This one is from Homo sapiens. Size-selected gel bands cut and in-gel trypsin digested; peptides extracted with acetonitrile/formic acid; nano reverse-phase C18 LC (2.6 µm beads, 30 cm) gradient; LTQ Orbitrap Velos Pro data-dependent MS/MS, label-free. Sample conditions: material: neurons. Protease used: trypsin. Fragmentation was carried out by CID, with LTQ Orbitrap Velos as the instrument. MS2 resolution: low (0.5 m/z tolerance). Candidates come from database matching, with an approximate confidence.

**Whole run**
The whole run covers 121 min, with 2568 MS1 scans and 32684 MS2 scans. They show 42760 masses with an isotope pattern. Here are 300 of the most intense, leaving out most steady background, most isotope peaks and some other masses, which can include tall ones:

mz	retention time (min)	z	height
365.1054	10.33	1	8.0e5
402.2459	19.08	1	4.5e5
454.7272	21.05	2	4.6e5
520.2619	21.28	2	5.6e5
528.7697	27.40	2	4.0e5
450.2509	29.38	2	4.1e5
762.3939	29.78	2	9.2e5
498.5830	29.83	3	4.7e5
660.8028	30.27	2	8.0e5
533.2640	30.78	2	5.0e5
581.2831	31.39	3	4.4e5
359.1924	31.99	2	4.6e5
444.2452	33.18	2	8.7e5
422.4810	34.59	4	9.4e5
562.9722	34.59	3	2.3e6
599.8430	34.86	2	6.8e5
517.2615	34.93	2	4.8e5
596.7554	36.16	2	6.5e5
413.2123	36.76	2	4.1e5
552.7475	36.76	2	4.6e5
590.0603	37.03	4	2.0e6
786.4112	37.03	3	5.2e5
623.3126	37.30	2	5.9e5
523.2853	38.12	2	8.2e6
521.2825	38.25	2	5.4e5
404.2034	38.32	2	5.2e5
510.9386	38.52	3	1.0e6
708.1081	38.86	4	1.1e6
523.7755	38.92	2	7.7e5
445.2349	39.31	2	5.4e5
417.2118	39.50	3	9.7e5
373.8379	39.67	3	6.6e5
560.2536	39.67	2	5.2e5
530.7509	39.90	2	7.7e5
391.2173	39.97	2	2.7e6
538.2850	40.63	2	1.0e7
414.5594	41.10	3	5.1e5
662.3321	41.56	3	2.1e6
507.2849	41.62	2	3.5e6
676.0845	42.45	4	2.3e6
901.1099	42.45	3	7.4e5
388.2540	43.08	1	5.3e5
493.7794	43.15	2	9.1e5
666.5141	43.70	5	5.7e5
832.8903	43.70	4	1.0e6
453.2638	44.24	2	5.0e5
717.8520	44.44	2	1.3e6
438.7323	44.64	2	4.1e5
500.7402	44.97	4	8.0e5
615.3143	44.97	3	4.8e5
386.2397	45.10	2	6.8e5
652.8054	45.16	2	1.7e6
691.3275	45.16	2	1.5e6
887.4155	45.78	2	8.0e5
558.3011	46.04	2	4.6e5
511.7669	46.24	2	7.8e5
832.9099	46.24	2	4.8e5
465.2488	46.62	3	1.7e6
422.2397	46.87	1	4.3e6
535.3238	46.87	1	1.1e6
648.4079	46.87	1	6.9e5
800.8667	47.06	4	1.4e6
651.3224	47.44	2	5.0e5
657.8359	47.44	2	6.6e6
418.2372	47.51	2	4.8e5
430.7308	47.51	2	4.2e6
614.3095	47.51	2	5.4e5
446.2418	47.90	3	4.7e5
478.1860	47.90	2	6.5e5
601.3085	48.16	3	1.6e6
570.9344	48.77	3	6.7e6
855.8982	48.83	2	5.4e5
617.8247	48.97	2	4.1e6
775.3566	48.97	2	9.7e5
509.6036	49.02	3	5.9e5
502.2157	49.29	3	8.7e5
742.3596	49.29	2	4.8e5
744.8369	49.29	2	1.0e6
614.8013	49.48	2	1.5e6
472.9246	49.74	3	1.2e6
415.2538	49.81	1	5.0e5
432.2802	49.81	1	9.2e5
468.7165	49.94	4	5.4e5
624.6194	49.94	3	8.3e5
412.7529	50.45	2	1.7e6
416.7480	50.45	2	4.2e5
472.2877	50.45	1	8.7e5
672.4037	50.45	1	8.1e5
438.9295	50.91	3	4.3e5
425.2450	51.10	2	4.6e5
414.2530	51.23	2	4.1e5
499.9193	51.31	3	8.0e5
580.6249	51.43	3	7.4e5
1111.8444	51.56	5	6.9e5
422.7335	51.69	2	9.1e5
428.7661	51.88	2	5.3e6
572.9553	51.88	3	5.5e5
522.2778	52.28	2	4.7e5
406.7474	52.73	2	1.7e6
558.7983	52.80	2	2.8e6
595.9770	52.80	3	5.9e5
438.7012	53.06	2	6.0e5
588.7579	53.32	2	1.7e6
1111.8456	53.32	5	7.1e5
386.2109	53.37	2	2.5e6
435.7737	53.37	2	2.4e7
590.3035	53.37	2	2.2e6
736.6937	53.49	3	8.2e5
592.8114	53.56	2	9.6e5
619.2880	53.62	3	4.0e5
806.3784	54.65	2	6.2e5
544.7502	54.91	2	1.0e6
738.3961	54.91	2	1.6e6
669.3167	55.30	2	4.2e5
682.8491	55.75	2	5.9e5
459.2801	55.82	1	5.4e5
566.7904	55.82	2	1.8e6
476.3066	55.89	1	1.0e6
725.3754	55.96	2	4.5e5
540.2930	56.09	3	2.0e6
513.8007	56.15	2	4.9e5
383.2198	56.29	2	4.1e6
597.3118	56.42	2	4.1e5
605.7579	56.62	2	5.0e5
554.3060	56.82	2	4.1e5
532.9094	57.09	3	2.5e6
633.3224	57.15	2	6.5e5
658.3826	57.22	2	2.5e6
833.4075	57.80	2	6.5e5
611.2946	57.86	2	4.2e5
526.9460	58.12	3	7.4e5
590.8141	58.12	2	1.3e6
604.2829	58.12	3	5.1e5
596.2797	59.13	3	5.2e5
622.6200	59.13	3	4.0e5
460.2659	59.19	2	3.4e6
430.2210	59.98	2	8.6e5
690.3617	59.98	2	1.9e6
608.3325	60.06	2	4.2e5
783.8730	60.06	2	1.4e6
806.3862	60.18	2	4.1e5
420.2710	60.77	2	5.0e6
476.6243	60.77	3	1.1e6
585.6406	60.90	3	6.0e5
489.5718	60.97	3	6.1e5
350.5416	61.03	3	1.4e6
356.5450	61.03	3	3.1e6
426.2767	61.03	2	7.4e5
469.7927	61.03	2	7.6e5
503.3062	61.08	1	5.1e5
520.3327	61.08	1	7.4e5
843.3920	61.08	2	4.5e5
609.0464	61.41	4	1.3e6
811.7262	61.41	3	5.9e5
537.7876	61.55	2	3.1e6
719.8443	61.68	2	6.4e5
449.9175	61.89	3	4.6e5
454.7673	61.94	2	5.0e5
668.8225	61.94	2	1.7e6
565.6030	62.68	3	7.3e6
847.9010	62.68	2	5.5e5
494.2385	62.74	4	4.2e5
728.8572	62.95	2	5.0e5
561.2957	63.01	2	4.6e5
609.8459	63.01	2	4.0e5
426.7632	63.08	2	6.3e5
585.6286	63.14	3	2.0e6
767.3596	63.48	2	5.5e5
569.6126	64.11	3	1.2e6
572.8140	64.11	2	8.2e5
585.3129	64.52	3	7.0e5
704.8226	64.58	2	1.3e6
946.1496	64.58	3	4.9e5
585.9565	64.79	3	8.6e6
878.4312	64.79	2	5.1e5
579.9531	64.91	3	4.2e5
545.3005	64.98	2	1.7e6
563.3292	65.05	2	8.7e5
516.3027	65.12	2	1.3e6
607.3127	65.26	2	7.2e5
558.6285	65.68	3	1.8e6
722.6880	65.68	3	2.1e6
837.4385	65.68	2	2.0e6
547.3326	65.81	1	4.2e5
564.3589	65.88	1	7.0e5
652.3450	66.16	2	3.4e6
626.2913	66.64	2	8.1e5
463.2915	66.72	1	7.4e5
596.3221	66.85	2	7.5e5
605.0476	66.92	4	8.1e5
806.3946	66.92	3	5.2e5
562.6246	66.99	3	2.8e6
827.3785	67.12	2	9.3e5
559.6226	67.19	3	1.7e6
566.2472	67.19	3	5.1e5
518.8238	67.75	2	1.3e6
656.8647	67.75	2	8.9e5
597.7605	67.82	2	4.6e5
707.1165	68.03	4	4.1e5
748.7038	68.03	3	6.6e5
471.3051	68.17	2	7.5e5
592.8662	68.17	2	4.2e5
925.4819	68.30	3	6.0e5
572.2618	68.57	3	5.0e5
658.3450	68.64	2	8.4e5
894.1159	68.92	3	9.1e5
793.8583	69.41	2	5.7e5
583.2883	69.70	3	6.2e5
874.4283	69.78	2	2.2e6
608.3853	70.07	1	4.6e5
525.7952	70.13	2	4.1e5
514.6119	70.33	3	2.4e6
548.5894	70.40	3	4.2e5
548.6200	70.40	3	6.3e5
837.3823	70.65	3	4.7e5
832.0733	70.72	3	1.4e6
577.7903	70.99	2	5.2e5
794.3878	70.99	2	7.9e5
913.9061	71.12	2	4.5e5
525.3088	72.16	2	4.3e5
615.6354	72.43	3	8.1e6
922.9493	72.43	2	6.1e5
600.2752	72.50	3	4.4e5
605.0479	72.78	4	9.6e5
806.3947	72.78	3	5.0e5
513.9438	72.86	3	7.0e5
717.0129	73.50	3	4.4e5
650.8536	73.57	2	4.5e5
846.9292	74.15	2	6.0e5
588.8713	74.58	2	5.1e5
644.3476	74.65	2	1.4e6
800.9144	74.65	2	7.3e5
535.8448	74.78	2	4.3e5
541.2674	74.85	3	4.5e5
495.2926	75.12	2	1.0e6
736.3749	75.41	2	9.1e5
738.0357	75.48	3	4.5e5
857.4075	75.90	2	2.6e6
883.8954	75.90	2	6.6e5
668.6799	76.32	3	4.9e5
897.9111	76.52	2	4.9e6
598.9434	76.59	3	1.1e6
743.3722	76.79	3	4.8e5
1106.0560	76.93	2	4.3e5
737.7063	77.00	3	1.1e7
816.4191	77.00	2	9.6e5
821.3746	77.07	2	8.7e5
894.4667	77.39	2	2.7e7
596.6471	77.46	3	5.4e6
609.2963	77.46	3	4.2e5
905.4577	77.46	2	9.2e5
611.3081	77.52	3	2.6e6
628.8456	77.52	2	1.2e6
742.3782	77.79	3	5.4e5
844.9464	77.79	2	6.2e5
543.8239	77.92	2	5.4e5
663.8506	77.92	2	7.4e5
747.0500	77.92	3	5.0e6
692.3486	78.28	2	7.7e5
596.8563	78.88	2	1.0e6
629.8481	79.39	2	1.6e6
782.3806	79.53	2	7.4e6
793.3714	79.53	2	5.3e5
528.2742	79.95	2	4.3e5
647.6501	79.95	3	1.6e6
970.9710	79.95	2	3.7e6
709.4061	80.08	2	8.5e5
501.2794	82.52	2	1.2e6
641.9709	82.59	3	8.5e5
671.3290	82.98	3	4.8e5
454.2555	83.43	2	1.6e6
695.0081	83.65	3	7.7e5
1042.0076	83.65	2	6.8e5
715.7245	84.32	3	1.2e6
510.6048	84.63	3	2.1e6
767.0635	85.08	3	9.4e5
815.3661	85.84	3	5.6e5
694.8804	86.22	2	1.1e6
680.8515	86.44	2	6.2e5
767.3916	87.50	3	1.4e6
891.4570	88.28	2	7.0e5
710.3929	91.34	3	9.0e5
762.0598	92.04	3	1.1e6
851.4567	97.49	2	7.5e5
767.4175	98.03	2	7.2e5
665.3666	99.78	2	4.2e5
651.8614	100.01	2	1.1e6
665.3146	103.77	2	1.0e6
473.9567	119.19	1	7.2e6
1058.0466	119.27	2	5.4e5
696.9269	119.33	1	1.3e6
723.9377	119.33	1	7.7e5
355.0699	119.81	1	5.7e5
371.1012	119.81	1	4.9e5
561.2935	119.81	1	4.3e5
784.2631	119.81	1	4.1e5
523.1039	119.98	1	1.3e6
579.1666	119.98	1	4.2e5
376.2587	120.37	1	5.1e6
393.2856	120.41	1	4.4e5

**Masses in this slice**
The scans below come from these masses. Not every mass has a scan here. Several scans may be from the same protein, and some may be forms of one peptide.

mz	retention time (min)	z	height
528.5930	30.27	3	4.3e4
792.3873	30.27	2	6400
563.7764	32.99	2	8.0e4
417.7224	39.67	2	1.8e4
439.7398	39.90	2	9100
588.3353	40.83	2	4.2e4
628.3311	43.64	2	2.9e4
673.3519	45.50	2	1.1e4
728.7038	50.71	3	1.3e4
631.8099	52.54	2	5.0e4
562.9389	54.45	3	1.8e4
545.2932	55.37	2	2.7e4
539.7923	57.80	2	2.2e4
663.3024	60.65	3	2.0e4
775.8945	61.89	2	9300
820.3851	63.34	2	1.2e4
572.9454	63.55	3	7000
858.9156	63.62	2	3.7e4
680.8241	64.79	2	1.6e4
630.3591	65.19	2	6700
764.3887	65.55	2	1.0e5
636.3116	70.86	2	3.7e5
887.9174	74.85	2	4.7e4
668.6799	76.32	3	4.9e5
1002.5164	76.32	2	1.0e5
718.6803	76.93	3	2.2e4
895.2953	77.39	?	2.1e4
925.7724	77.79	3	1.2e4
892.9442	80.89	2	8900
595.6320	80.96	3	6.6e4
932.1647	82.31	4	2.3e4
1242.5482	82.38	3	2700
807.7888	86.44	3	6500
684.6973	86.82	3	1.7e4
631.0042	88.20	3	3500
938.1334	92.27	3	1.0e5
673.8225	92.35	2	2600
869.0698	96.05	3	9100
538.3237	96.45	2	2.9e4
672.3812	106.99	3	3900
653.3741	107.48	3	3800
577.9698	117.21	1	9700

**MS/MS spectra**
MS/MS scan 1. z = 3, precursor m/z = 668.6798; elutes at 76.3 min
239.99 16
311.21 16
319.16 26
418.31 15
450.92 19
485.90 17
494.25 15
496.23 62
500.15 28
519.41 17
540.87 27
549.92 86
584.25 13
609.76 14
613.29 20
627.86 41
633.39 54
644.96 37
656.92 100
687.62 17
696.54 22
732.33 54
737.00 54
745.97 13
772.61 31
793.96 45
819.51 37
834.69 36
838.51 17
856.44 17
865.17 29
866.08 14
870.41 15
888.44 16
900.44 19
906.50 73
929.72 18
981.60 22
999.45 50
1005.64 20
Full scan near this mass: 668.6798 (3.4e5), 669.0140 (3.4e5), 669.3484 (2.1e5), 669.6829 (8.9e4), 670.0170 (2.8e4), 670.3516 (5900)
Hits:
#1 EQANAVSEAVVSSVNTVATK	very high, 99%
From: Gamma-synuclein (SNCG, O76070)
Matched peaks: y3+ = 319.16, y4+ = 418.31, y5+ = 519.41, y6+ = 633.39, y7+ = 732.33, y8+ = 819.51, y9+ = 906.50, y10+ = 1005.64, y14++ = 696.54, y15++ = 745.97, y17++ = 838.51, b6+ = 613.29, b9+ = 900.44, b9++ = 450.92, b10+ = 999.45, b10++ = 500.15, b11++ = 549.92, b16++ = 793.96, b19++ = 929.72, y9-H2O+ = 888.44, y10-H2O++ = 494.25, y14-H2O++ = 687.62, y18-H2O++ = 865.17, b3-H2O+ = 311.21, b5-H2O+ = 496.23, b11-H2O++ = 540.87, b12-H2O++ = 584.25, b13-H2O++ = 627.86, b17-H2O++ = 834.69

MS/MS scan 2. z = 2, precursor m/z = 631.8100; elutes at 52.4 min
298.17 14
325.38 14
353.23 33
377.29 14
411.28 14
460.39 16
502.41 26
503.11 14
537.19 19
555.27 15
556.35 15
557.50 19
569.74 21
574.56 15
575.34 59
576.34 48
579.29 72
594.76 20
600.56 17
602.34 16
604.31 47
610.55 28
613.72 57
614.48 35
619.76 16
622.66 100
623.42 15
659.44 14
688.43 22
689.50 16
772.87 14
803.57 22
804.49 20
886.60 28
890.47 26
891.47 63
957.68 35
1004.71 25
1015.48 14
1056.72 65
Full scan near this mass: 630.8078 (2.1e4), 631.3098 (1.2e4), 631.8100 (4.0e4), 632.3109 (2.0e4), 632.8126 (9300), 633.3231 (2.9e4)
Hits:
#1 TVEEAENIAVTS	very high, 99%
From: Gamma-synuclein (SNCG, O76070)
Matched peaks: y4+ = 377.29, y6+ = 604.31, b6+ = 659.44, b8+ = 886.60, b9+ = 957.68, b10+ = 1056.72, a5+ = 502.41, precursor-H2O++ = 622.66

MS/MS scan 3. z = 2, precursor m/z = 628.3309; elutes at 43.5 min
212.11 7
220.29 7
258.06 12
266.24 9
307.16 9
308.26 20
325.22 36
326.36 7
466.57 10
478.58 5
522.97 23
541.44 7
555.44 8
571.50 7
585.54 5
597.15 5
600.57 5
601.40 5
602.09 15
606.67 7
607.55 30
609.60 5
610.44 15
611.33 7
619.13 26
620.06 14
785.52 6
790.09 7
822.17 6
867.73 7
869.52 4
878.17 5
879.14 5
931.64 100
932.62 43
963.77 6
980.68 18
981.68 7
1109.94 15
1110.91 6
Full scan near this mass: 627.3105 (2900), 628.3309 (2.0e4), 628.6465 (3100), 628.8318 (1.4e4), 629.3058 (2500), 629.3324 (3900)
Hits:
#1 NPLPSKETIEQ	very high, 99%
From: Thymosin beta-4 (TMSB4X, P62328)
Matched peaks: y8+ = 931.64, y8++ = 466.57, y9++ = 522.97, y10++ = 571.50, b2+ = 212.11, b3+ = 325.22, b8+ = 867.73, b9+ = 980.68, b10+ = 1109.94, b3-H2O+ = 307.16, b3-NH3+ = 308.26, b9-NH3+ = 963.77, y8+ 13C = 932.62, b9+ 13C = 981.68, b10+ 13C = 1110.91

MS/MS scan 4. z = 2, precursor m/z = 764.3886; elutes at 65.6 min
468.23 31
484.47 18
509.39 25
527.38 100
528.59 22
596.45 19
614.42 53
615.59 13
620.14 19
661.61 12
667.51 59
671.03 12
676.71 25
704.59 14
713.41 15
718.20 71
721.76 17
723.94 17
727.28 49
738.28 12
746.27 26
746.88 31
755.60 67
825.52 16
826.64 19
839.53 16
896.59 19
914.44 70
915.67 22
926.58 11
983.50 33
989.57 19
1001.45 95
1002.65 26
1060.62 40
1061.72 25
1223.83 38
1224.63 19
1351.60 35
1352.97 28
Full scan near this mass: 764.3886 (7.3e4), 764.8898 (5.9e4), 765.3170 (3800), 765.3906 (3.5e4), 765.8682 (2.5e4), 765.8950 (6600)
Hits:
#1 AKLTISPDYAYGATG	very high, 99%
From: Peptidyl-prolyl cis-trans isomerase FKBP1A (FKBP1A, P62942) (or a close relative)
Matched peaks: y5+ = 468.23, y9+ = 914.44, y10+ = 1001.45, b5+ = 527.38, b6+ = 614.42, b8+ = 826.64, b9+ = 989.57, b10+ = 1060.62, b13+ = 1351.60, b5-H2O+ = 509.39, b6-H2O+ = 596.45, precursor-H2O++ = 755.60, b6+ 13C = 615.59, b10+ 13C = 1061.72

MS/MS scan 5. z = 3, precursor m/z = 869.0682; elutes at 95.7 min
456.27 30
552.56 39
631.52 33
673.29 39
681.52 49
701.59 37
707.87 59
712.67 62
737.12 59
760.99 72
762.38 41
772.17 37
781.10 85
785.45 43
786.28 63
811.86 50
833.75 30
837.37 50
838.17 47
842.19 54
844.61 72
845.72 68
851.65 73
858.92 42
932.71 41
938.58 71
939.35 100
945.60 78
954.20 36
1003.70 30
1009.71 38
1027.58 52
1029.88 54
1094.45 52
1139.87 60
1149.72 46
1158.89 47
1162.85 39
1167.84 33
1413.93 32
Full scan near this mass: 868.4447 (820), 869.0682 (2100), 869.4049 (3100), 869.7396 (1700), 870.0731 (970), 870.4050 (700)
Hits:
#1 GDVEETVTTIEIDEETYEEIYK	high, 90%
From: U6 snRNA-associated Sm-like protein LSm3 (LSM3, P62310)
Matched peaks: y4+ = 552.56, y5+ = 681.52, y6+ = 844.61, y7+ = 945.60, y12++ = 781.10, y13++ = 837.37, y15++ = 938.58, y19++ = 1167.84, b6+ = 631.52, b9+ = 932.71, b17-H2O++ = 954.20, b20-H2O++ = 1139.87, b18++ or b10-H2O+ = 1027.58

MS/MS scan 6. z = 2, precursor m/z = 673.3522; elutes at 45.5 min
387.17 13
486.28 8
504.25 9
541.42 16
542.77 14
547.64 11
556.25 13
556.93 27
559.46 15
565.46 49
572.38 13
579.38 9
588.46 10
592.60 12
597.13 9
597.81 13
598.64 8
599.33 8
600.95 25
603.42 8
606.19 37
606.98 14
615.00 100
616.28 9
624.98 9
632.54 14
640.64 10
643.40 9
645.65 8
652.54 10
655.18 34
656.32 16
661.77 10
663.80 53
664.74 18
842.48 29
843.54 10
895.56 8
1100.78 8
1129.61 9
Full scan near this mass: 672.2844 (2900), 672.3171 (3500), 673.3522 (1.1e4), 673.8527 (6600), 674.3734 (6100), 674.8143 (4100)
Hits:
#1 TKEQANAVSEAVV	moderate, 75%
From: Gamma-synuclein (SNCG, O76070), if the peptide is right
Matched peaks: y5+ = 504.25, y6+ = 603.42, b8+ = 842.48, b11+ = 1129.61, b11++ = 565.46, b12++ = 615.00, y5-H2O+ = 486.28, b5-NH3+ = 541.42, b8+ 13C = 843.54

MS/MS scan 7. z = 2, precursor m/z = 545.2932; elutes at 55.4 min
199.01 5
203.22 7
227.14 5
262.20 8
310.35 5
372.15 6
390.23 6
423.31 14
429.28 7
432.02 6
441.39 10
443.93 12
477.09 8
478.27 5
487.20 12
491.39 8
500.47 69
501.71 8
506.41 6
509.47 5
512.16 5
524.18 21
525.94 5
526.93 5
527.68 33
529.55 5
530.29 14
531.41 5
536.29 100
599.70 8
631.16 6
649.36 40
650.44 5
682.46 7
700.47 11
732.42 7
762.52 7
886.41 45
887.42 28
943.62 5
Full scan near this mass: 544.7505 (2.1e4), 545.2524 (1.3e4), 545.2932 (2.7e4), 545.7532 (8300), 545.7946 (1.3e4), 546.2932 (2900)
Hits:
#1 IITITGTQDQ	very high, 99%
From: Heterogeneous nuclear ribonucleoprotein K (HNRNPK, P61978)
Matched peaks: y2+ = 262.20, y3+ = 390.23, y4+ = 491.39, y6+ = 649.36, y7+ = 762.52, b2+ = 227.14, b4+ = 441.39, b7+ = 700.47, b9+ = 943.62, y3-H2O+ = 372.15, y5-H2O+ = 530.29, b3-H2O+ = 310.35, b4-H2O+ = 423.31, b7-H2O+ = 682.46, precursor-H2O++ = 536.29, y5-H2O+ 13C = 531.41, y6+ 13C = 650.44

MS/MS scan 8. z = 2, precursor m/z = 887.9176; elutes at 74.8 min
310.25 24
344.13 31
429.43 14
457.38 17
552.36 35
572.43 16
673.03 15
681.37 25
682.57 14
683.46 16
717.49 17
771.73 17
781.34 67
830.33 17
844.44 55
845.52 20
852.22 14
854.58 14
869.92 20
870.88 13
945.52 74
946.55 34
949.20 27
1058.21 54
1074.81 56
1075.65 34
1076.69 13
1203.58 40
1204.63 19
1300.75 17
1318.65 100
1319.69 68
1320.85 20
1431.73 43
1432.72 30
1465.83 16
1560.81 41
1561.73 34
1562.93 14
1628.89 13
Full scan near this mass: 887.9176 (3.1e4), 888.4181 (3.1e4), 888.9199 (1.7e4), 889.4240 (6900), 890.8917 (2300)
Relative to scan 5, this peptide measures about 830.36 Da lighter. The peaks in common include that scan's y4+, y5+, y6+, y7+ and y12++.
Hits:
#1 TIEIDEETYEEIYK	very high, 99%
From: U6 snRNA-associated Sm-like protein LSm3 (LSM3, P62310)
Matched peaks: y2+ = 310.25, y4+ = 552.36, y5+ = 681.37, y6+ = 844.44, y7+ = 945.52, y9+ = 1203.58, y10+ = 1318.65, y11+ = 1431.73, y12+ = 1560.81, y12++ = 781.34, b3+ = 344.13, b4+ = 457.38, b5+ = 572.43, b7+ = 830.33, b12+ = 1465.83, b13+ = 1628.89, b6-H2O+ = 683.46, a4+ = 429.43, y5+ 13C = 682.57, y6+ 13C = 845.52, y7+ 13C = 946.55, y9+ 13C = 1204.63, y10+ 13C = 1319.69, y11+ 13C = 1432.72, y12+ 13C = 1561.73

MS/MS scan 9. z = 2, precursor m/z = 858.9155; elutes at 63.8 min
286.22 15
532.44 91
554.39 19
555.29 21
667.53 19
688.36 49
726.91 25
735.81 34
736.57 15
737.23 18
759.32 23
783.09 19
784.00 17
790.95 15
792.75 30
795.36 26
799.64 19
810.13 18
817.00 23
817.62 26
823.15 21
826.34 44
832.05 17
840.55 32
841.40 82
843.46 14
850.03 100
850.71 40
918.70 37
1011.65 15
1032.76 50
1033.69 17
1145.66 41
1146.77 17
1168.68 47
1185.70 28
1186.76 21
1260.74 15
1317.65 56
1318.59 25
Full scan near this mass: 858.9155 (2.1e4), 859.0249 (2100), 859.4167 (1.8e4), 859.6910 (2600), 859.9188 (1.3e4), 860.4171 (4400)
Hits:
#1 QATVGDINTERPGMLD	very high, 99%
From: Acyl-CoA-binding protein (DBI, P07108)
Matched peaks: y5+ = 532.44, y6+ = 688.36, y7+ = 817.62, y8+ = 918.70, y9+ = 1032.76, y10+ = 1145.66, y11+ = 1260.74, y12+ = 1317.65, y15++ = 795.36, b8+ = 799.64, b11+ = 1185.70, b15++ = 792.75, b6-H2O+ = 554.39, b6-NH3+ = 555.29, b7-H2O+ = 667.53, b10-H2O+ = 1011.65, b11-NH3+ = 1168.68, precursor-H2O++ = 850.03, y9+ 13C = 1033.69, y10+ 13C = 1146.77, b11+ 13C = 1186.76, y12+ 13C = 1318.59

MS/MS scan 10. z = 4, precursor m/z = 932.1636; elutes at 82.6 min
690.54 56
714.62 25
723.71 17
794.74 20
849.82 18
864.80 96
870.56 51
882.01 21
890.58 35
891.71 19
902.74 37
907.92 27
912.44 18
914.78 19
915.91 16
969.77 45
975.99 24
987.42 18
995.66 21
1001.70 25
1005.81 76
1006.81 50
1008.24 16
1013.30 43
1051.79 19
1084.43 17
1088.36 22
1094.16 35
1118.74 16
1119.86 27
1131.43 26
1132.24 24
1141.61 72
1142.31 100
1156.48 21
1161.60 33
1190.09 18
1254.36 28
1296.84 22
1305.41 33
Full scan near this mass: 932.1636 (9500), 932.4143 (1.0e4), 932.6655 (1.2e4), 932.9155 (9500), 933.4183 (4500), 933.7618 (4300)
Hits:
#1 RKEAEGTEEGGEEEDDEEM[Oxidation]DPQTIDSLIELSTK	high, 90%
From: Neurosecretory protein VGF (VGF, O15240)
Matched peaks: y6+ = 690.54, y8+ = 890.58, y9+ = 1005.81, y10+ = 1118.74, b20++ = 1141.61, b21++ = 1190.09, b22++ = 1254.36, b24+++ = 907.92, b30+++ = 1131.43, b18-H2O++ = 1001.70, y8+ 13C = 891.71, y9+ 13C = 1006.81

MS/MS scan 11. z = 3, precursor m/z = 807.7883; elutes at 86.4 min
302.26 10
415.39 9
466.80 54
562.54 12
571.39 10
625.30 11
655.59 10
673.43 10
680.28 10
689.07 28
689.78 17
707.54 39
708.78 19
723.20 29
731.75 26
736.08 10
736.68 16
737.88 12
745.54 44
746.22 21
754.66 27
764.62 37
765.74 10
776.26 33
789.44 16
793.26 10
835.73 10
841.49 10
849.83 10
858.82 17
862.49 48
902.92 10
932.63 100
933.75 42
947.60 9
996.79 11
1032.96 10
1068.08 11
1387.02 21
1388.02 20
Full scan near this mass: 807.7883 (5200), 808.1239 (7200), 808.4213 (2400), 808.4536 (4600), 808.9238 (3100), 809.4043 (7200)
Hits:
#1 SPPKVPIVIQDDSLPAGPPPQIR	high, 90%
From: SUZ RNA-binding domain-containing (SZRD1, Q7Z422)
Matched peaks: y6+ = 707.54, y7+ = 764.62, y8+ = 835.73, y9+ = 932.63, y14++ = 746.22, b13++ = 689.07, b14++ = 745.54, b14-H2O++ = 736.68, b9++ or y9++ = 466.80, y7+ 13C = 765.74, y9+ 13C = 933.75

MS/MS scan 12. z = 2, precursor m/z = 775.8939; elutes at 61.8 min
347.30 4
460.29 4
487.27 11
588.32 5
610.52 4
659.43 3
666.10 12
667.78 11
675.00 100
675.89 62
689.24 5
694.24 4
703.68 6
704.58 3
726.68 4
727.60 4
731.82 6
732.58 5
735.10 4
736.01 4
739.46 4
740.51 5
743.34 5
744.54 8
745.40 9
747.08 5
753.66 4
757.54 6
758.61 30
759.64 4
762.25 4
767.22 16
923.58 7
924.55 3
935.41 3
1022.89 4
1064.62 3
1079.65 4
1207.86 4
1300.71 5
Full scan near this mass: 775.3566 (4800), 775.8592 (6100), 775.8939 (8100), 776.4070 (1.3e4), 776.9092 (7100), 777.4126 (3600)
Hits:
#1 TTPGGTLFSTTPGGTR	high, 85%
From: Eukaryotic translation initiation factor 4E-binding protein 1 (EIF4EBP1, Q13541) (or a close relative)
Matched peaks: y5+ = 487.27, y6+ = 588.32, y7+ = 689.24, y9+ = 923.58, y14++ = 675.00, b11+ = 1064.62, y14-H2O++ = 666.10, b7-H2O+ = 610.52, b8-H2O+ = 757.54, a10+ = 935.41, precursor-H2O++ = 767.22, y9+ 13C = 924.55

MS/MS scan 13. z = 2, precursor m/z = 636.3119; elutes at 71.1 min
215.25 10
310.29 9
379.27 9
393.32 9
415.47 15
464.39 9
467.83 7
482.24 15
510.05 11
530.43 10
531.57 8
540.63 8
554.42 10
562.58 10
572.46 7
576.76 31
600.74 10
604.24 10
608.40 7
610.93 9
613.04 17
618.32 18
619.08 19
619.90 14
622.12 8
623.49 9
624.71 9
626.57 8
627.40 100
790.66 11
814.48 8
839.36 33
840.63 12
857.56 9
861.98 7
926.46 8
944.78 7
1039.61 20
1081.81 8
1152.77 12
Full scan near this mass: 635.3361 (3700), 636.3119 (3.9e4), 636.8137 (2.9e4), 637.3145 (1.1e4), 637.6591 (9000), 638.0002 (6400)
Hits:
#1 LTISPDYAYGAT	very high, 99%
From: Peptidyl-prolyl cis-trans isomerase FKBP1A (FKBP1A, P62942) (or a close relative)
Matched peaks: y5+ = 482.24, y8+ = 857.56, y9+ = 944.78, b2+ = 215.25, b4+ = 415.47, b7+ = 790.66, b10+ = 1081.81, b11+ = 1152.77, y4-H2O+ = 393.32, y5-H2O+ = 464.39, y9-H2O+ = 926.46, y10-H2O+ = 1039.61, b3-H2O+ = 310.29

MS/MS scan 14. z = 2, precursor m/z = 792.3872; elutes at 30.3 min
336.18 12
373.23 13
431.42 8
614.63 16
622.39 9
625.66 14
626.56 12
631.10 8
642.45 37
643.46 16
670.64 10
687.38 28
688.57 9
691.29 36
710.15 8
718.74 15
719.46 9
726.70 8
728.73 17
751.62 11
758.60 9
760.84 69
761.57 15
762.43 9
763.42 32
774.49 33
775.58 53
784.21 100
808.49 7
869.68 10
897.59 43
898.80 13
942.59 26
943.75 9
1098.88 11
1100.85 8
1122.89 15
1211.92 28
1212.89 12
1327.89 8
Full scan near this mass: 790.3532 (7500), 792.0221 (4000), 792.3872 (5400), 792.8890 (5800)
Hits:
#1 KEDLRPSAPQQEGE	very high, 99%
From: Gamma-synuclein (SNCG, O76070)
Matched peaks: y6+ = 687.38, y7+ = 758.60, y9+ = 942.59, y10+ = 1098.88, y11+ = 1211.92, y13++ = 728.73, b3+ = 373.23, b5+ = 642.45, b8+ = 897.59, b10+ = 1122.89, b7-H2O+ = 808.49, a5+ = 614.63, b5+ 13C = 643.46, y6+ 13C = 688.57, y9+ 13C = 943.75, y11+ 13C = 1212.89

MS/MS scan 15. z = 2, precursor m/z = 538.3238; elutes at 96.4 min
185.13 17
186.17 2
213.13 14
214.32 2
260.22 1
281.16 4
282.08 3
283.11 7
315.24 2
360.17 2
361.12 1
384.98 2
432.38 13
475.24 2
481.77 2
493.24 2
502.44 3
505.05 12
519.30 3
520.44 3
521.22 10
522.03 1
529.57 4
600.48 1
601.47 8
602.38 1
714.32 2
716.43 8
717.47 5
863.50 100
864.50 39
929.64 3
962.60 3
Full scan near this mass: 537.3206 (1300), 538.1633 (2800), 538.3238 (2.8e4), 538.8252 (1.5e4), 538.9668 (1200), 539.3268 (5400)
Hits:
#1 LVFDVELLK	very high, 99%
From: Peptidyl-prolyl cis-trans isomerase FKBP1A (FKBP1A, P62942) (or a close relative)
Matched peaks: y2+ = 260.22, y4+ = 502.44, y5+ = 601.47, y6+ = 716.43, y7+ = 863.50, y7++ = 432.38, y8+ = 962.60, y8++ = 481.77, b2+ = 213.13, b3+ = 360.17, b4+ = 475.24, b8+ = 929.64, a2+ = 185.13, precursor-H2O++ = 529.57, y5+ 13C = 602.38, y6+ 13C = 717.47, y7+ 13C = 864.50

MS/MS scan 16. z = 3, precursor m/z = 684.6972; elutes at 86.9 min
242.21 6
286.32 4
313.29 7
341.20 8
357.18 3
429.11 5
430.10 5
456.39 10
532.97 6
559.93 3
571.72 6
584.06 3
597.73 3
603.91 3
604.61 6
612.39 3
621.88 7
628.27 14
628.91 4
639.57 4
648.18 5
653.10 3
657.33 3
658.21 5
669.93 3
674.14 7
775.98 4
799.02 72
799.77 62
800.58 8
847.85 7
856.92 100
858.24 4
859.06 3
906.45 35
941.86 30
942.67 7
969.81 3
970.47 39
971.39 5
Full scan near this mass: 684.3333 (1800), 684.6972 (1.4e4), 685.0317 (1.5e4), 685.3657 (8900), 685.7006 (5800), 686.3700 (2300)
Hits:
#1 LGAVDPQLQHFIEVETQK	high, 90%
From: Mitochondrial import inner membrane translocase subunit Tim8 A (TIMM8A, O60220)
Matched peaks: y13++ = 799.02, y14++ = 856.92, y15++ = 906.45, y16++ = 941.86, y16+++ = 628.27, y17++ = 970.47, b3+ = 242.21, b4+ = 341.20, b5+ = 456.39, b11++ = 603.91

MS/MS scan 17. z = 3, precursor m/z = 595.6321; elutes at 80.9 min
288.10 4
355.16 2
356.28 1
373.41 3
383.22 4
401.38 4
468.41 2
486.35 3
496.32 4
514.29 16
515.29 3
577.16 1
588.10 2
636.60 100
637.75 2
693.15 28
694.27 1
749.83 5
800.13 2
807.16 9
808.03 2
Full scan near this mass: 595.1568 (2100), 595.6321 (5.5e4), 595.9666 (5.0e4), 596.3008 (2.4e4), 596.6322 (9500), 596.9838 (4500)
Hits:
#1 GDDLLPAGTEDYIHIR	high, 90%
From: Eukaryotic translation initiation factor 1b (EIF1B, O60739) (or a close relative)
Matched peaks: y11++ = 636.60, y12++ = 693.15, y14++ = 807.16, b4+ = 401.38, b5+ = 514.29, b4-H2O+ = 383.22, b5-H2O+ = 496.32, a5+ = 486.35, b5+ 13C = 515.29

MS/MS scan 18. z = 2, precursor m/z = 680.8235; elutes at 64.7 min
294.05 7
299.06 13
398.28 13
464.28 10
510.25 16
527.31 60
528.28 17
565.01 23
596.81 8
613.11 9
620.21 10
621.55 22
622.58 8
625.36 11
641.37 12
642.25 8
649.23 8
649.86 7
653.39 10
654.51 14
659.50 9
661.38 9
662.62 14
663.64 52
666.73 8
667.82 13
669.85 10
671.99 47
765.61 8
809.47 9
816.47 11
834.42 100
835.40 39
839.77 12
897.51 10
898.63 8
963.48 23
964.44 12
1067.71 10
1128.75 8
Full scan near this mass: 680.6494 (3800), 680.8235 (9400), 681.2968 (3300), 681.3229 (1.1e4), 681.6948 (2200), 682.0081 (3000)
Hits:
#1 ALNVEPDGTGLTC[Propionamide]	very high, 99%
From: Peroxiredoxin-5, mitochondrial (PRDX5, P30044)
Matched peaks: y2+ = 294.05, y4+ = 464.28, y8+ = 834.42, y9+ = 963.48, b4+ = 398.28, b5+ = 527.31, b9+ = 897.51, b11+ = 1067.71, y8-H2O+ = 816.47, b5-NH3+ = 510.25, precursor-H2O++ = 671.99, b5+ 13C = 528.28, y8+ 13C = 835.40, y9+ 13C = 964.44

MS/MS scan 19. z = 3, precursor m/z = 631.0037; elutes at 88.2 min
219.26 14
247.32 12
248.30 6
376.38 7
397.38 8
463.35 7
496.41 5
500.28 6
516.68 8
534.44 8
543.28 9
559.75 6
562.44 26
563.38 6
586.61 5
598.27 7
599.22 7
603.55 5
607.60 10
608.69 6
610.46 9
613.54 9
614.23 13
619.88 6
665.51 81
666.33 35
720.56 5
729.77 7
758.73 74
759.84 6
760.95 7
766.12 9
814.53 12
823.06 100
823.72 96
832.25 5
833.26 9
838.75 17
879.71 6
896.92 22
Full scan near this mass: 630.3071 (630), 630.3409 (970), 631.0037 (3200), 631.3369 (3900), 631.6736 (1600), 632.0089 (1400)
Hits:
#1 VFEGEPGNKVNLAELFK	high, 90%
From: Peroxiredoxin-5, mitochondrial (PRDX5, P30044)
Matched peaks: y5+ = 607.60, y6+ = 720.56, y12++ = 665.51, y14++ = 758.73, y15++ = 823.06, y16++ = 896.92, y16+++ = 598.27, b2+ = 247.32, b3+ = 376.38, b5+ = 562.44, b11++ = 586.61, a2+ = 219.26, a5+ = 534.44, b5+ 13C = 563.38

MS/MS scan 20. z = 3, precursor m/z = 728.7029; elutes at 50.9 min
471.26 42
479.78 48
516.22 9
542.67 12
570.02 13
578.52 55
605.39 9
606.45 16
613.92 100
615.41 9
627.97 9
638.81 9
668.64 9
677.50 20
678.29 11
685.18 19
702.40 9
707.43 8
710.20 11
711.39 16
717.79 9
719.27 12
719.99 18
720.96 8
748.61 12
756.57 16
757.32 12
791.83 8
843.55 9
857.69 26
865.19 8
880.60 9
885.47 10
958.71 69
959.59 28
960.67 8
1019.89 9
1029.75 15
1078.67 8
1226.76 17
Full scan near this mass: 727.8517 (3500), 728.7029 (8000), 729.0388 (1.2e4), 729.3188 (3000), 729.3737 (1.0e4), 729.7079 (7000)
Hits:
#1 KAEAAPGPM[Oxidation]SQAAPLASDSLQK	high, 90%
From: Protocadherin-16 (DCHS1, Q96JQ0)
Matched peaks: y6+ = 677.50, y7+ = 748.61, y9+ = 958.71, y10+ = 1029.75, y17++ = 857.69, b5+ = 471.26, b12++ = 578.52, b13+ = 1226.76, b13++ = 613.92, b15++ = 719.27, b15-H2O++ = 710.20, b21++ or y21-H2O++ = 1019.89, y9+ 13C = 959.59

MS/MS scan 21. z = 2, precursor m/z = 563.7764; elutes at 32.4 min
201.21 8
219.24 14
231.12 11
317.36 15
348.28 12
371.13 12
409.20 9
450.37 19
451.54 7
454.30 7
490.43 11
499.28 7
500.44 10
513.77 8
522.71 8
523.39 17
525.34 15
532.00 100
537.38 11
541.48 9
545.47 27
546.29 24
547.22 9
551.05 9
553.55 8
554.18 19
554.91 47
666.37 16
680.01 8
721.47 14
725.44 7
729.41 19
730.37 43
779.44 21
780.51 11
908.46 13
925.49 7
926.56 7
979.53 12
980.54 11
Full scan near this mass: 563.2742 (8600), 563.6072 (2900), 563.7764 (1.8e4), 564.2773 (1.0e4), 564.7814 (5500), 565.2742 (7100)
Hits:
#1 M[Oxidation]AEIEKFDK	very high, 99%
From: Thymosin beta-4 (TMSB4X, P62328) (or a close relative)
Matched peaks: y3+ = 409.20, y4+ = 537.38, y5+ = 666.37, y6+ = 779.44, y7+ = 908.46, y8+ = 979.53, y8++ = 490.43, b2+ = 219.24, b3+ = 348.28, b8+ = 980.54, b2-H2O+ = 201.21, precursor-H2O++ = 554.91, y6+ 13C = 780.51

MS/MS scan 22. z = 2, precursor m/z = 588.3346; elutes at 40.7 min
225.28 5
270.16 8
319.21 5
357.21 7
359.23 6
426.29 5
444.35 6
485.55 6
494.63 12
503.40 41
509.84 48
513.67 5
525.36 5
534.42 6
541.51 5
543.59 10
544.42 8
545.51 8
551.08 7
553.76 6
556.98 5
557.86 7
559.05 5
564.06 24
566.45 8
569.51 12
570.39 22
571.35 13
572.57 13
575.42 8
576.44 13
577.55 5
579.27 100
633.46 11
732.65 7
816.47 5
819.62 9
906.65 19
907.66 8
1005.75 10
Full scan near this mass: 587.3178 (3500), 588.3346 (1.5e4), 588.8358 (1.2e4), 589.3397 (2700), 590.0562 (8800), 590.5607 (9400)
Compared with scan 1, this peptide measures about 828.36 Da lighter. Recurring here: that scan's y3+, y6+, y7+, y8+, y9+ and y10+.
Hits:
#1 AVVSSVNTVATK	very high, 99%
From: Gamma-synuclein (SNCG, O76070)
Matched peaks: y3+ = 319.21, y6+ = 633.46, y7+ = 732.65, y8+ = 819.62, y9+ = 906.65, y10+ = 1005.75, y10++ = 503.40, b3+ = 270.16, b4+ = 357.21, b5+ = 444.35, b6+ = 543.59, y10-H2O++ = 494.63, b5-H2O+ = 426.29, b6-H2O+ = 525.36, precursor-H2O++ = 579.27, y9+ 13C = 907.66

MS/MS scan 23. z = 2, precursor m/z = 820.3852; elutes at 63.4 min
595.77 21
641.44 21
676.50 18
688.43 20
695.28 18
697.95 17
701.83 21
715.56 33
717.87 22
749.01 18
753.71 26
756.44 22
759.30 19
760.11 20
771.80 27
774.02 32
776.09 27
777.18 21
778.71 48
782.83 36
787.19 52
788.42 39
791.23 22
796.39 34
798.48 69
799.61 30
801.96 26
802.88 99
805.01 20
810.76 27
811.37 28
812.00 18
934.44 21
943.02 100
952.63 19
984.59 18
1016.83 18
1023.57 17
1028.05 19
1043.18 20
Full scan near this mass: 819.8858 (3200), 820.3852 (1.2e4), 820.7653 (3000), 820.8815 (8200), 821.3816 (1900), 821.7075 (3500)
Hits:
#1 SNVASSAAC[Propionamide]SSASSLGLG	low, 60%
From: Alpha-internexin (INA, Q16352), if the peptide is right
Matched peaks: y10+ = 952.63, y11+ = 1023.57, b8+ = 688.43, y10-H2O+ = 934.44, precursor-H2O++ = 811.37

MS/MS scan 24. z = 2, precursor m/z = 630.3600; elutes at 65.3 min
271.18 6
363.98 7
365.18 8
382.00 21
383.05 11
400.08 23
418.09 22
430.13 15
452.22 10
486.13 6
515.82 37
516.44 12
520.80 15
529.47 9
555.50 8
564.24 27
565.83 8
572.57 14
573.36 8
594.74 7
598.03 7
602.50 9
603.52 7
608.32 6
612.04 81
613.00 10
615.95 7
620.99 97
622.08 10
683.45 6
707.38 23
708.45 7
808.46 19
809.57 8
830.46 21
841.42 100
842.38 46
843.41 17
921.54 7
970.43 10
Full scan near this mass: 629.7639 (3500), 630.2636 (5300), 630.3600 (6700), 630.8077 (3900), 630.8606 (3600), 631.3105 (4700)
Hits:
#1 APGLLTPRPPGSP	very high, 99%
From: Proline-rich protein 36 (PRR36, Q9H6K5)
Matched peaks: y7+ = 707.38, y8+ = 808.46, y9+ = 921.54, y12++ = 594.74, b5+ = 452.22, b11++ = 529.47, precursor-H2O++ = 620.99, y7+ 13C = 708.45, y8+ 13C = 809.57

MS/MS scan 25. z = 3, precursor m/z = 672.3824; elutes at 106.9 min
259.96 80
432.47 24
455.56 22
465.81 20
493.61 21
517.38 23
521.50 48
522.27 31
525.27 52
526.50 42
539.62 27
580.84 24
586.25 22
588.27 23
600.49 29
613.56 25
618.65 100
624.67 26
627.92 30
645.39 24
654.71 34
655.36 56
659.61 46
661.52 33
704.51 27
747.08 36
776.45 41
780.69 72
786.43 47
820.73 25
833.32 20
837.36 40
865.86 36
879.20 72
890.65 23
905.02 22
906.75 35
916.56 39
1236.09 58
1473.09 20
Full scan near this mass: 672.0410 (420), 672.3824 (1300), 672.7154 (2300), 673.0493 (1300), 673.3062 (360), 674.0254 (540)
Hits:
#1 ALAAVLLQALDRPASPPAPSG	moderate, 65%
From: Neurosecretory protein VGF (VGF, O15240), if the peptide is right
Matched peaks: y6+ = 525.27, b6+ = 539.62, b6-H2O+ = 521.50, b15-H2O+ = 1473.09, a7+ = 624.67, y13++ or b12++ = 618.65, y9+ or b8+ = 780.69, b12+ or y13+ = 1236.09

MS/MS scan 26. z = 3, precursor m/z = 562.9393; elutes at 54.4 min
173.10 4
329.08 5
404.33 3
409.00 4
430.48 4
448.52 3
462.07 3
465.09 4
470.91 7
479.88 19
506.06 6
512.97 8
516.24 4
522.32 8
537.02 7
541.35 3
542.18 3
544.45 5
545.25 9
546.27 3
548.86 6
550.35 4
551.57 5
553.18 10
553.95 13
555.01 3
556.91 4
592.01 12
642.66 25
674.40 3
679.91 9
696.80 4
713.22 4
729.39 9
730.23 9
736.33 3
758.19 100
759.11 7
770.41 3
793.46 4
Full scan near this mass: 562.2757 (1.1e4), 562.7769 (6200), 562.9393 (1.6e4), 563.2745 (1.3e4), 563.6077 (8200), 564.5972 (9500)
Hits:
#1 TAGC[Propionamide]TSAGPHFNPLSR	very high, 99%
From: Superoxide dismutase [Cu-Zn] (SOD1, P00441)
Matched peaks: y9++ = 512.97, y11++ = 592.01, y12++ = 642.66, y13++ = 729.39, y14++ = 758.19, y15++ = 793.46, b2+ = 173.10, b4+ = 404.33

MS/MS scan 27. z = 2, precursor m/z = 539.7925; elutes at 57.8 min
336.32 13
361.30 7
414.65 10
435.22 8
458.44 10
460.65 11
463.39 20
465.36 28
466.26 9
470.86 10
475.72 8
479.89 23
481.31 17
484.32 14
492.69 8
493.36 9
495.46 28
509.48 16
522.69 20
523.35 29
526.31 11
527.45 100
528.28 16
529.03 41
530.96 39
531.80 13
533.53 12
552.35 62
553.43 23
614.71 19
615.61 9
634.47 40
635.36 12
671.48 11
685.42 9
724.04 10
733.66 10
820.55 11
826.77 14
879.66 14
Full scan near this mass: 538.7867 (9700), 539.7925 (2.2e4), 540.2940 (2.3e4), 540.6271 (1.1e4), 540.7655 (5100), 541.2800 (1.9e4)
Against scan 4, the neutral mass is about 449.19 Da lighter. The peaks in common include scan 4's b5+, b6+ and b8+. Moved by the same mass: scan 4's y9+ to 465.36 (y4+ here), y10+ to 552.35 (y5+ here).
Hits:
#1 AKLTISPDYA	very high, 99%
From: Peptidyl-prolyl cis-trans isomerase FKBP1A (FKBP1A, P62942) (or a close relative)
Matched peaks: y4+ = 465.36, y5+ = 552.35, y8+ = 879.66, b5+ = 527.45, b6+ = 614.71, b8+ = 826.77, b5-H2O+ = 509.48, precursor-H2O++ = 530.96, y4+ 13C = 466.26, b5+ 13C = 528.28, y5+ 13C = 553.43, b6+ 13C = 615.61

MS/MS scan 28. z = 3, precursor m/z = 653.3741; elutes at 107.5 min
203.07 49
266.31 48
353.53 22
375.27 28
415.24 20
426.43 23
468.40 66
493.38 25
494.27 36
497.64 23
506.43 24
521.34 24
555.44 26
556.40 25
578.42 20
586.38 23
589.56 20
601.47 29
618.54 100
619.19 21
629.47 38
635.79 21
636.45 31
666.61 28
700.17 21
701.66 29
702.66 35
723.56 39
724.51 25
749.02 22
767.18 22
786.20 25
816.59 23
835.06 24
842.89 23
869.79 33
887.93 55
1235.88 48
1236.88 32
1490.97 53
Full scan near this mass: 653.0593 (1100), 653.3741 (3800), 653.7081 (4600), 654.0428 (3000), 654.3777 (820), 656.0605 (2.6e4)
Hits:
#1 ALAAVLLQALDRPASPPAPS	very high, 99%
From: Neurosecretory protein VGF (VGF, O15240)
Matched peaks: y2+ = 203.07, y5+ = 468.40, y6+ = 555.44, y8+ = 723.56, y10++ = 497.64, y15++ = 767.18, y16++ = 816.59, y18++ = 887.93, b5+ = 426.43, b12+ = 1235.88, b12++ = 618.54, b14++ = 702.66, b15+ = 1490.97, y14-H2O++ = 701.66, b18-H2O++ = 869.79, b12+ 13C = 1236.88

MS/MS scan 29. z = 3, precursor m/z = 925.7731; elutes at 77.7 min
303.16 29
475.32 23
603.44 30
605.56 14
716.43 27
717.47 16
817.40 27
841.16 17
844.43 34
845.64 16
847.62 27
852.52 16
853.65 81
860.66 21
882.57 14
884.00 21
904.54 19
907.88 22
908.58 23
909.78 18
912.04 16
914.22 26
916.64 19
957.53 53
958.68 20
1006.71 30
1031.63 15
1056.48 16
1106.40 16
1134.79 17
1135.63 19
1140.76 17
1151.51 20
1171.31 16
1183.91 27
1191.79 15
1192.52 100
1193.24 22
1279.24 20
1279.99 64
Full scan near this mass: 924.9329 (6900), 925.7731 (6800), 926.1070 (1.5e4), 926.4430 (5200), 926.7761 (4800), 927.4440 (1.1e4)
Hits:
#1 FAC[Propionamide]N[Deamidated]GTVIEHPEYGEVIQLQGDQR	low, 55%
From: Eukaryotic translation initiation factor 1b (EIF1B, O60739) (or a close relative), if the peptide is right
Matched peaks: y2+ = 303.16, y4+ = 475.32, y5+ = 603.44, y6+ = 716.43, y7+ = 844.43, y8+ = 957.53, y9+ = 1056.48, y19++ = 1106.40, y20++ = 1134.79, y21++ = 1192.52, y22++ = 1279.24, b15++ = 860.66, b20++ = 1151.51, y6+ 13C = 717.47, y8+ 13C = 958.68

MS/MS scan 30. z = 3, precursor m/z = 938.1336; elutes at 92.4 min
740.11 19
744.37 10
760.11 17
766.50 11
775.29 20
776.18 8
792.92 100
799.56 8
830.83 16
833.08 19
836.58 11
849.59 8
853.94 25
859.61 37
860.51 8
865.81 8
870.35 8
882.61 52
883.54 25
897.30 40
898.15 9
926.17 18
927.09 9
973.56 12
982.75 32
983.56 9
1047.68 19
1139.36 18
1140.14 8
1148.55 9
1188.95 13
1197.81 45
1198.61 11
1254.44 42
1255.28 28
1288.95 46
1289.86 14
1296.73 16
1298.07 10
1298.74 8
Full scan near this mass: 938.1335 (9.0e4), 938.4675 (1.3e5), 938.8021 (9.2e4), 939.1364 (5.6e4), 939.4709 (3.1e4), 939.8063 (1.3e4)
Hits:
#1 HVGDLGNVTADKDGVADVSIEDSVISLS	high, 90%
From: Superoxide dismutase [Cu-Zn] (SOD1, P00441)
Matched peaks: y8+ = 849.59, y11+ = 1148.55, y26++ = 1288.95, b15++ = 740.11, b17++ = 833.08, b18++ = 882.61, b19++ = 926.17, b20++ = 982.75, b24++ = 1197.81, b25++ = 1254.44, b25+++ = 836.58, b26++ = 1298.07, b16-H2O++ = 766.50, b20-H2O++ = 973.56, b16++ or b8-NH3+ = 775.29

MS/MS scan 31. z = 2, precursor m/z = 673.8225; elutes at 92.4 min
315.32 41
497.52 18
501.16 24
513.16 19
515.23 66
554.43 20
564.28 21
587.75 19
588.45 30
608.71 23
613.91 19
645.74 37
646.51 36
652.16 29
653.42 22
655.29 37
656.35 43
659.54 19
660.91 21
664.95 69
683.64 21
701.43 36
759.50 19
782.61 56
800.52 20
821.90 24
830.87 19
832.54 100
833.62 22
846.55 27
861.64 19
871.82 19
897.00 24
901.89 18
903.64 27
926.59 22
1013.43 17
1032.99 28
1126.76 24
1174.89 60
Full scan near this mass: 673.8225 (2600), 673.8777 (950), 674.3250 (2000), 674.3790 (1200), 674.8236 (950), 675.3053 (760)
Hits:
#1 DLSQAPFSWPAGA	moderate, 65%
From: Putative peptidyl-tRNA hydrolase PTRHD1 (PTRHD1, Q6GMV3), if the peptide is right
Matched peaks: y4+ = 315.32, y6+ = 588.45, y8+ = 832.54, y9+ = 903.64, b5+ = 515.23, b7+ = 759.50, b8+ = 846.55, precursor-H2O++ = 664.95, y8+ 13C = 833.62

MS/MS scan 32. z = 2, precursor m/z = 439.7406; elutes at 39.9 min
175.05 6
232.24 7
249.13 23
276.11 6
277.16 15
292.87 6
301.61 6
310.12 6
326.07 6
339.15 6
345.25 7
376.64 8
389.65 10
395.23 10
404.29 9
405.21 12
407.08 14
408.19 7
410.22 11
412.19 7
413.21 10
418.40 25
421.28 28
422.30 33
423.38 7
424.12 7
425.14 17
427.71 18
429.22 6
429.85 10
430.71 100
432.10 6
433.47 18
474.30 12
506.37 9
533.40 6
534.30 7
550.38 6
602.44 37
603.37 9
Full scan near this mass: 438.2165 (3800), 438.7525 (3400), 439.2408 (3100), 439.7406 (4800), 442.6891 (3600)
Hits:
#1 YLQELGR	very high, 98%
From: Putative peptidyl-tRNA hydrolase PTRHD1 (PTRHD1, Q6GMV3)
Matched peaks: y1+ = 175.05, y2+ = 232.24, y3+ = 345.25, y4+ = 474.30, y5+ = 602.44, b2+ = 277.16, b3+ = 405.21, b4+ = 534.30, a2+ = 249.13, precursor-H2O++ = 430.71, y5+ 13C = 603.37

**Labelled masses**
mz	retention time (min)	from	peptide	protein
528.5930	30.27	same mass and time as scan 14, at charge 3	KEDLRPSAPQQEGE	SNCG
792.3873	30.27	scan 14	KEDLRPSAPQQEGE	SNCG
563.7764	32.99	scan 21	M[Oxidation]AEIEKFDK	TMSB4X (or a close relative)
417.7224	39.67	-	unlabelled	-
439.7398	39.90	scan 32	YLQELGR	PTRHD1
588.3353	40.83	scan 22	AVVSSVNTVATK	SNCG
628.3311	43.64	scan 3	NPLPSKETIEQ	TMSB4X
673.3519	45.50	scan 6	TKEQANAVSEAVV (uncertain)	SNCG, if the peptide is right
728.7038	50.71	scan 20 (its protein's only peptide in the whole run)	KAEAAPGPM[Oxidation]SQAAPLASDSLQK	DCHS1 (rests on one peptide)
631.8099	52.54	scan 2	TVEEAENIAVTS	SNCG
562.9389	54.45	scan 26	TAGC[Propionamide]TSAGPHFNPLSR	SOD1
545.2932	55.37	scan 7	IITITGTQDQ	HNRNPK
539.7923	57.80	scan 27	AKLTISPDYA	FKBP1A (or a close relative)
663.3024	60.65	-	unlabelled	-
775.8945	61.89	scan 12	TTPGGTLFSTTPGGTR	EIF4EBP1 (or a close relative)
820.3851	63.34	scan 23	SNVASSAAC[Propionamide]SSASSLGLG (uncertain)	INA, if the peptide is right
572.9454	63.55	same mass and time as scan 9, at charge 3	QATVGDINTERPGMLD	DBI
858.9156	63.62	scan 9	QATVGDINTERPGMLD	DBI
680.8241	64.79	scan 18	ALNVEPDGTGLTC[Propionamide]	PRDX5
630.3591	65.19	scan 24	APGLLTPRPPGSP	PRR36
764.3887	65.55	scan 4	AKLTISPDYAYGATG	FKBP1A (or a close relative)
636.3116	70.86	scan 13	LTISPDYAYGAT	FKBP1A (or a close relative)
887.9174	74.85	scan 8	TIEIDEETYEEIYK	LSM3
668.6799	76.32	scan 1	EQANAVSEAVVSSVNTVATK	SNCG
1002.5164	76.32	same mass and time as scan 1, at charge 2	EQANAVSEAVVSSVNTVATK	SNCG
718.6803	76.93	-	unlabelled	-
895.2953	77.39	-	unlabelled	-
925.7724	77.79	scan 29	FAC[Propionamide]N[Deamidated]GTVIEHPEYGEVIQLQGDQR (uncertain)	EIF1B (or a close relative), if the peptide is right
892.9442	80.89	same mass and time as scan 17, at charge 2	GDDLLPAGTEDYIHIR	EIF1B (or a close relative)
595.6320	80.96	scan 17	GDDLLPAGTEDYIHIR	EIF1B (or a close relative)
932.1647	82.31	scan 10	RKEAEGTEEGGEEEDDEEM[Oxidation]DPQTIDSLIELSTK	VGF
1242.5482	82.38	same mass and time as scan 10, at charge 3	RKEAEGTEEGGEEEDDEEM[Oxidation]DPQTIDSLIELSTK	VGF
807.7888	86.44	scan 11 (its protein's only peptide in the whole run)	SPPKVPIVIQDDSLPAGPPPQIR	SZRD1 (rests on one peptide)
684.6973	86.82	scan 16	LGAVDPQLQHFIEVETQK	TIMM8A
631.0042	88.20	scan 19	VFEGEPGNKVNLAELFK	PRDX5
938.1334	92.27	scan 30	HVGDLGNVTADKDGVADVSIEDSVISLS	SOD1
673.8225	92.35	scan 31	DLSQAPFSWPAGA (uncertain)	PTRHD1, if the peptide is right
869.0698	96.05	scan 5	GDVEETVTTIEIDEETYEEIYK	LSM3
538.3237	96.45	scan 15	LVFDVELLK	FKBP1A (or a close relative)
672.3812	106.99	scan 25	ALAAVLLQALDRPASPPAPSG (uncertain)	VGF, if the peptide is right
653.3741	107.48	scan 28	ALAAVLLQALDRPASPPAPS	VGF
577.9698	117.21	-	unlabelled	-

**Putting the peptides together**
- Scans 1, 2, 14 and 22: 4 peptides of Gamma-synuclein (SNCG, O76070). These scans cover residues 61-92 and 97-110 of its 127 residues. Scan 6 may belong here too.
- Scans 3 and 21: 2 peptides of Thymosin beta-4 (TMSB4X, P62328). These scans cover residues 7-15 and 27-37 of its 44 residues. 1 of the peptides could also come from a close relative.
- Scans 4, 13, 15 and 27: 4 peptides of Peptidyl-prolyl cis-trans isomerase FKBP1A (FKBP1A, P62942). These scans cover residues 73-87 and 98-106 of its 108 residues. Each could also come from a close relative.
- Scans 5 and 8: 2 peptides of U6 snRNA-associated Sm-like protein LSm3 (LSM3, P62310). These scans cover residues 55-76 of its 102 residues.
- Scans 10 and 28: 2 peptides of Neurosecretory protein VGF (VGF, O15240). These scans cover residues 81-100 and 429-461 of its 615 residues. Scan 25 may belong here too.
- Scans 18 and 19: 2 peptides of Peroxiredoxin-5, mitochondrial (PRDX5, P30044). These scans cover residues 67-83 and 192-204 of its 214 residues.
- Scans 26 and 30: 2 peptides of Superoxide dismutase [Cu-Zn] (SOD1, P00441). These scans cover residues 55-70 and 81-108 of its 154 residues.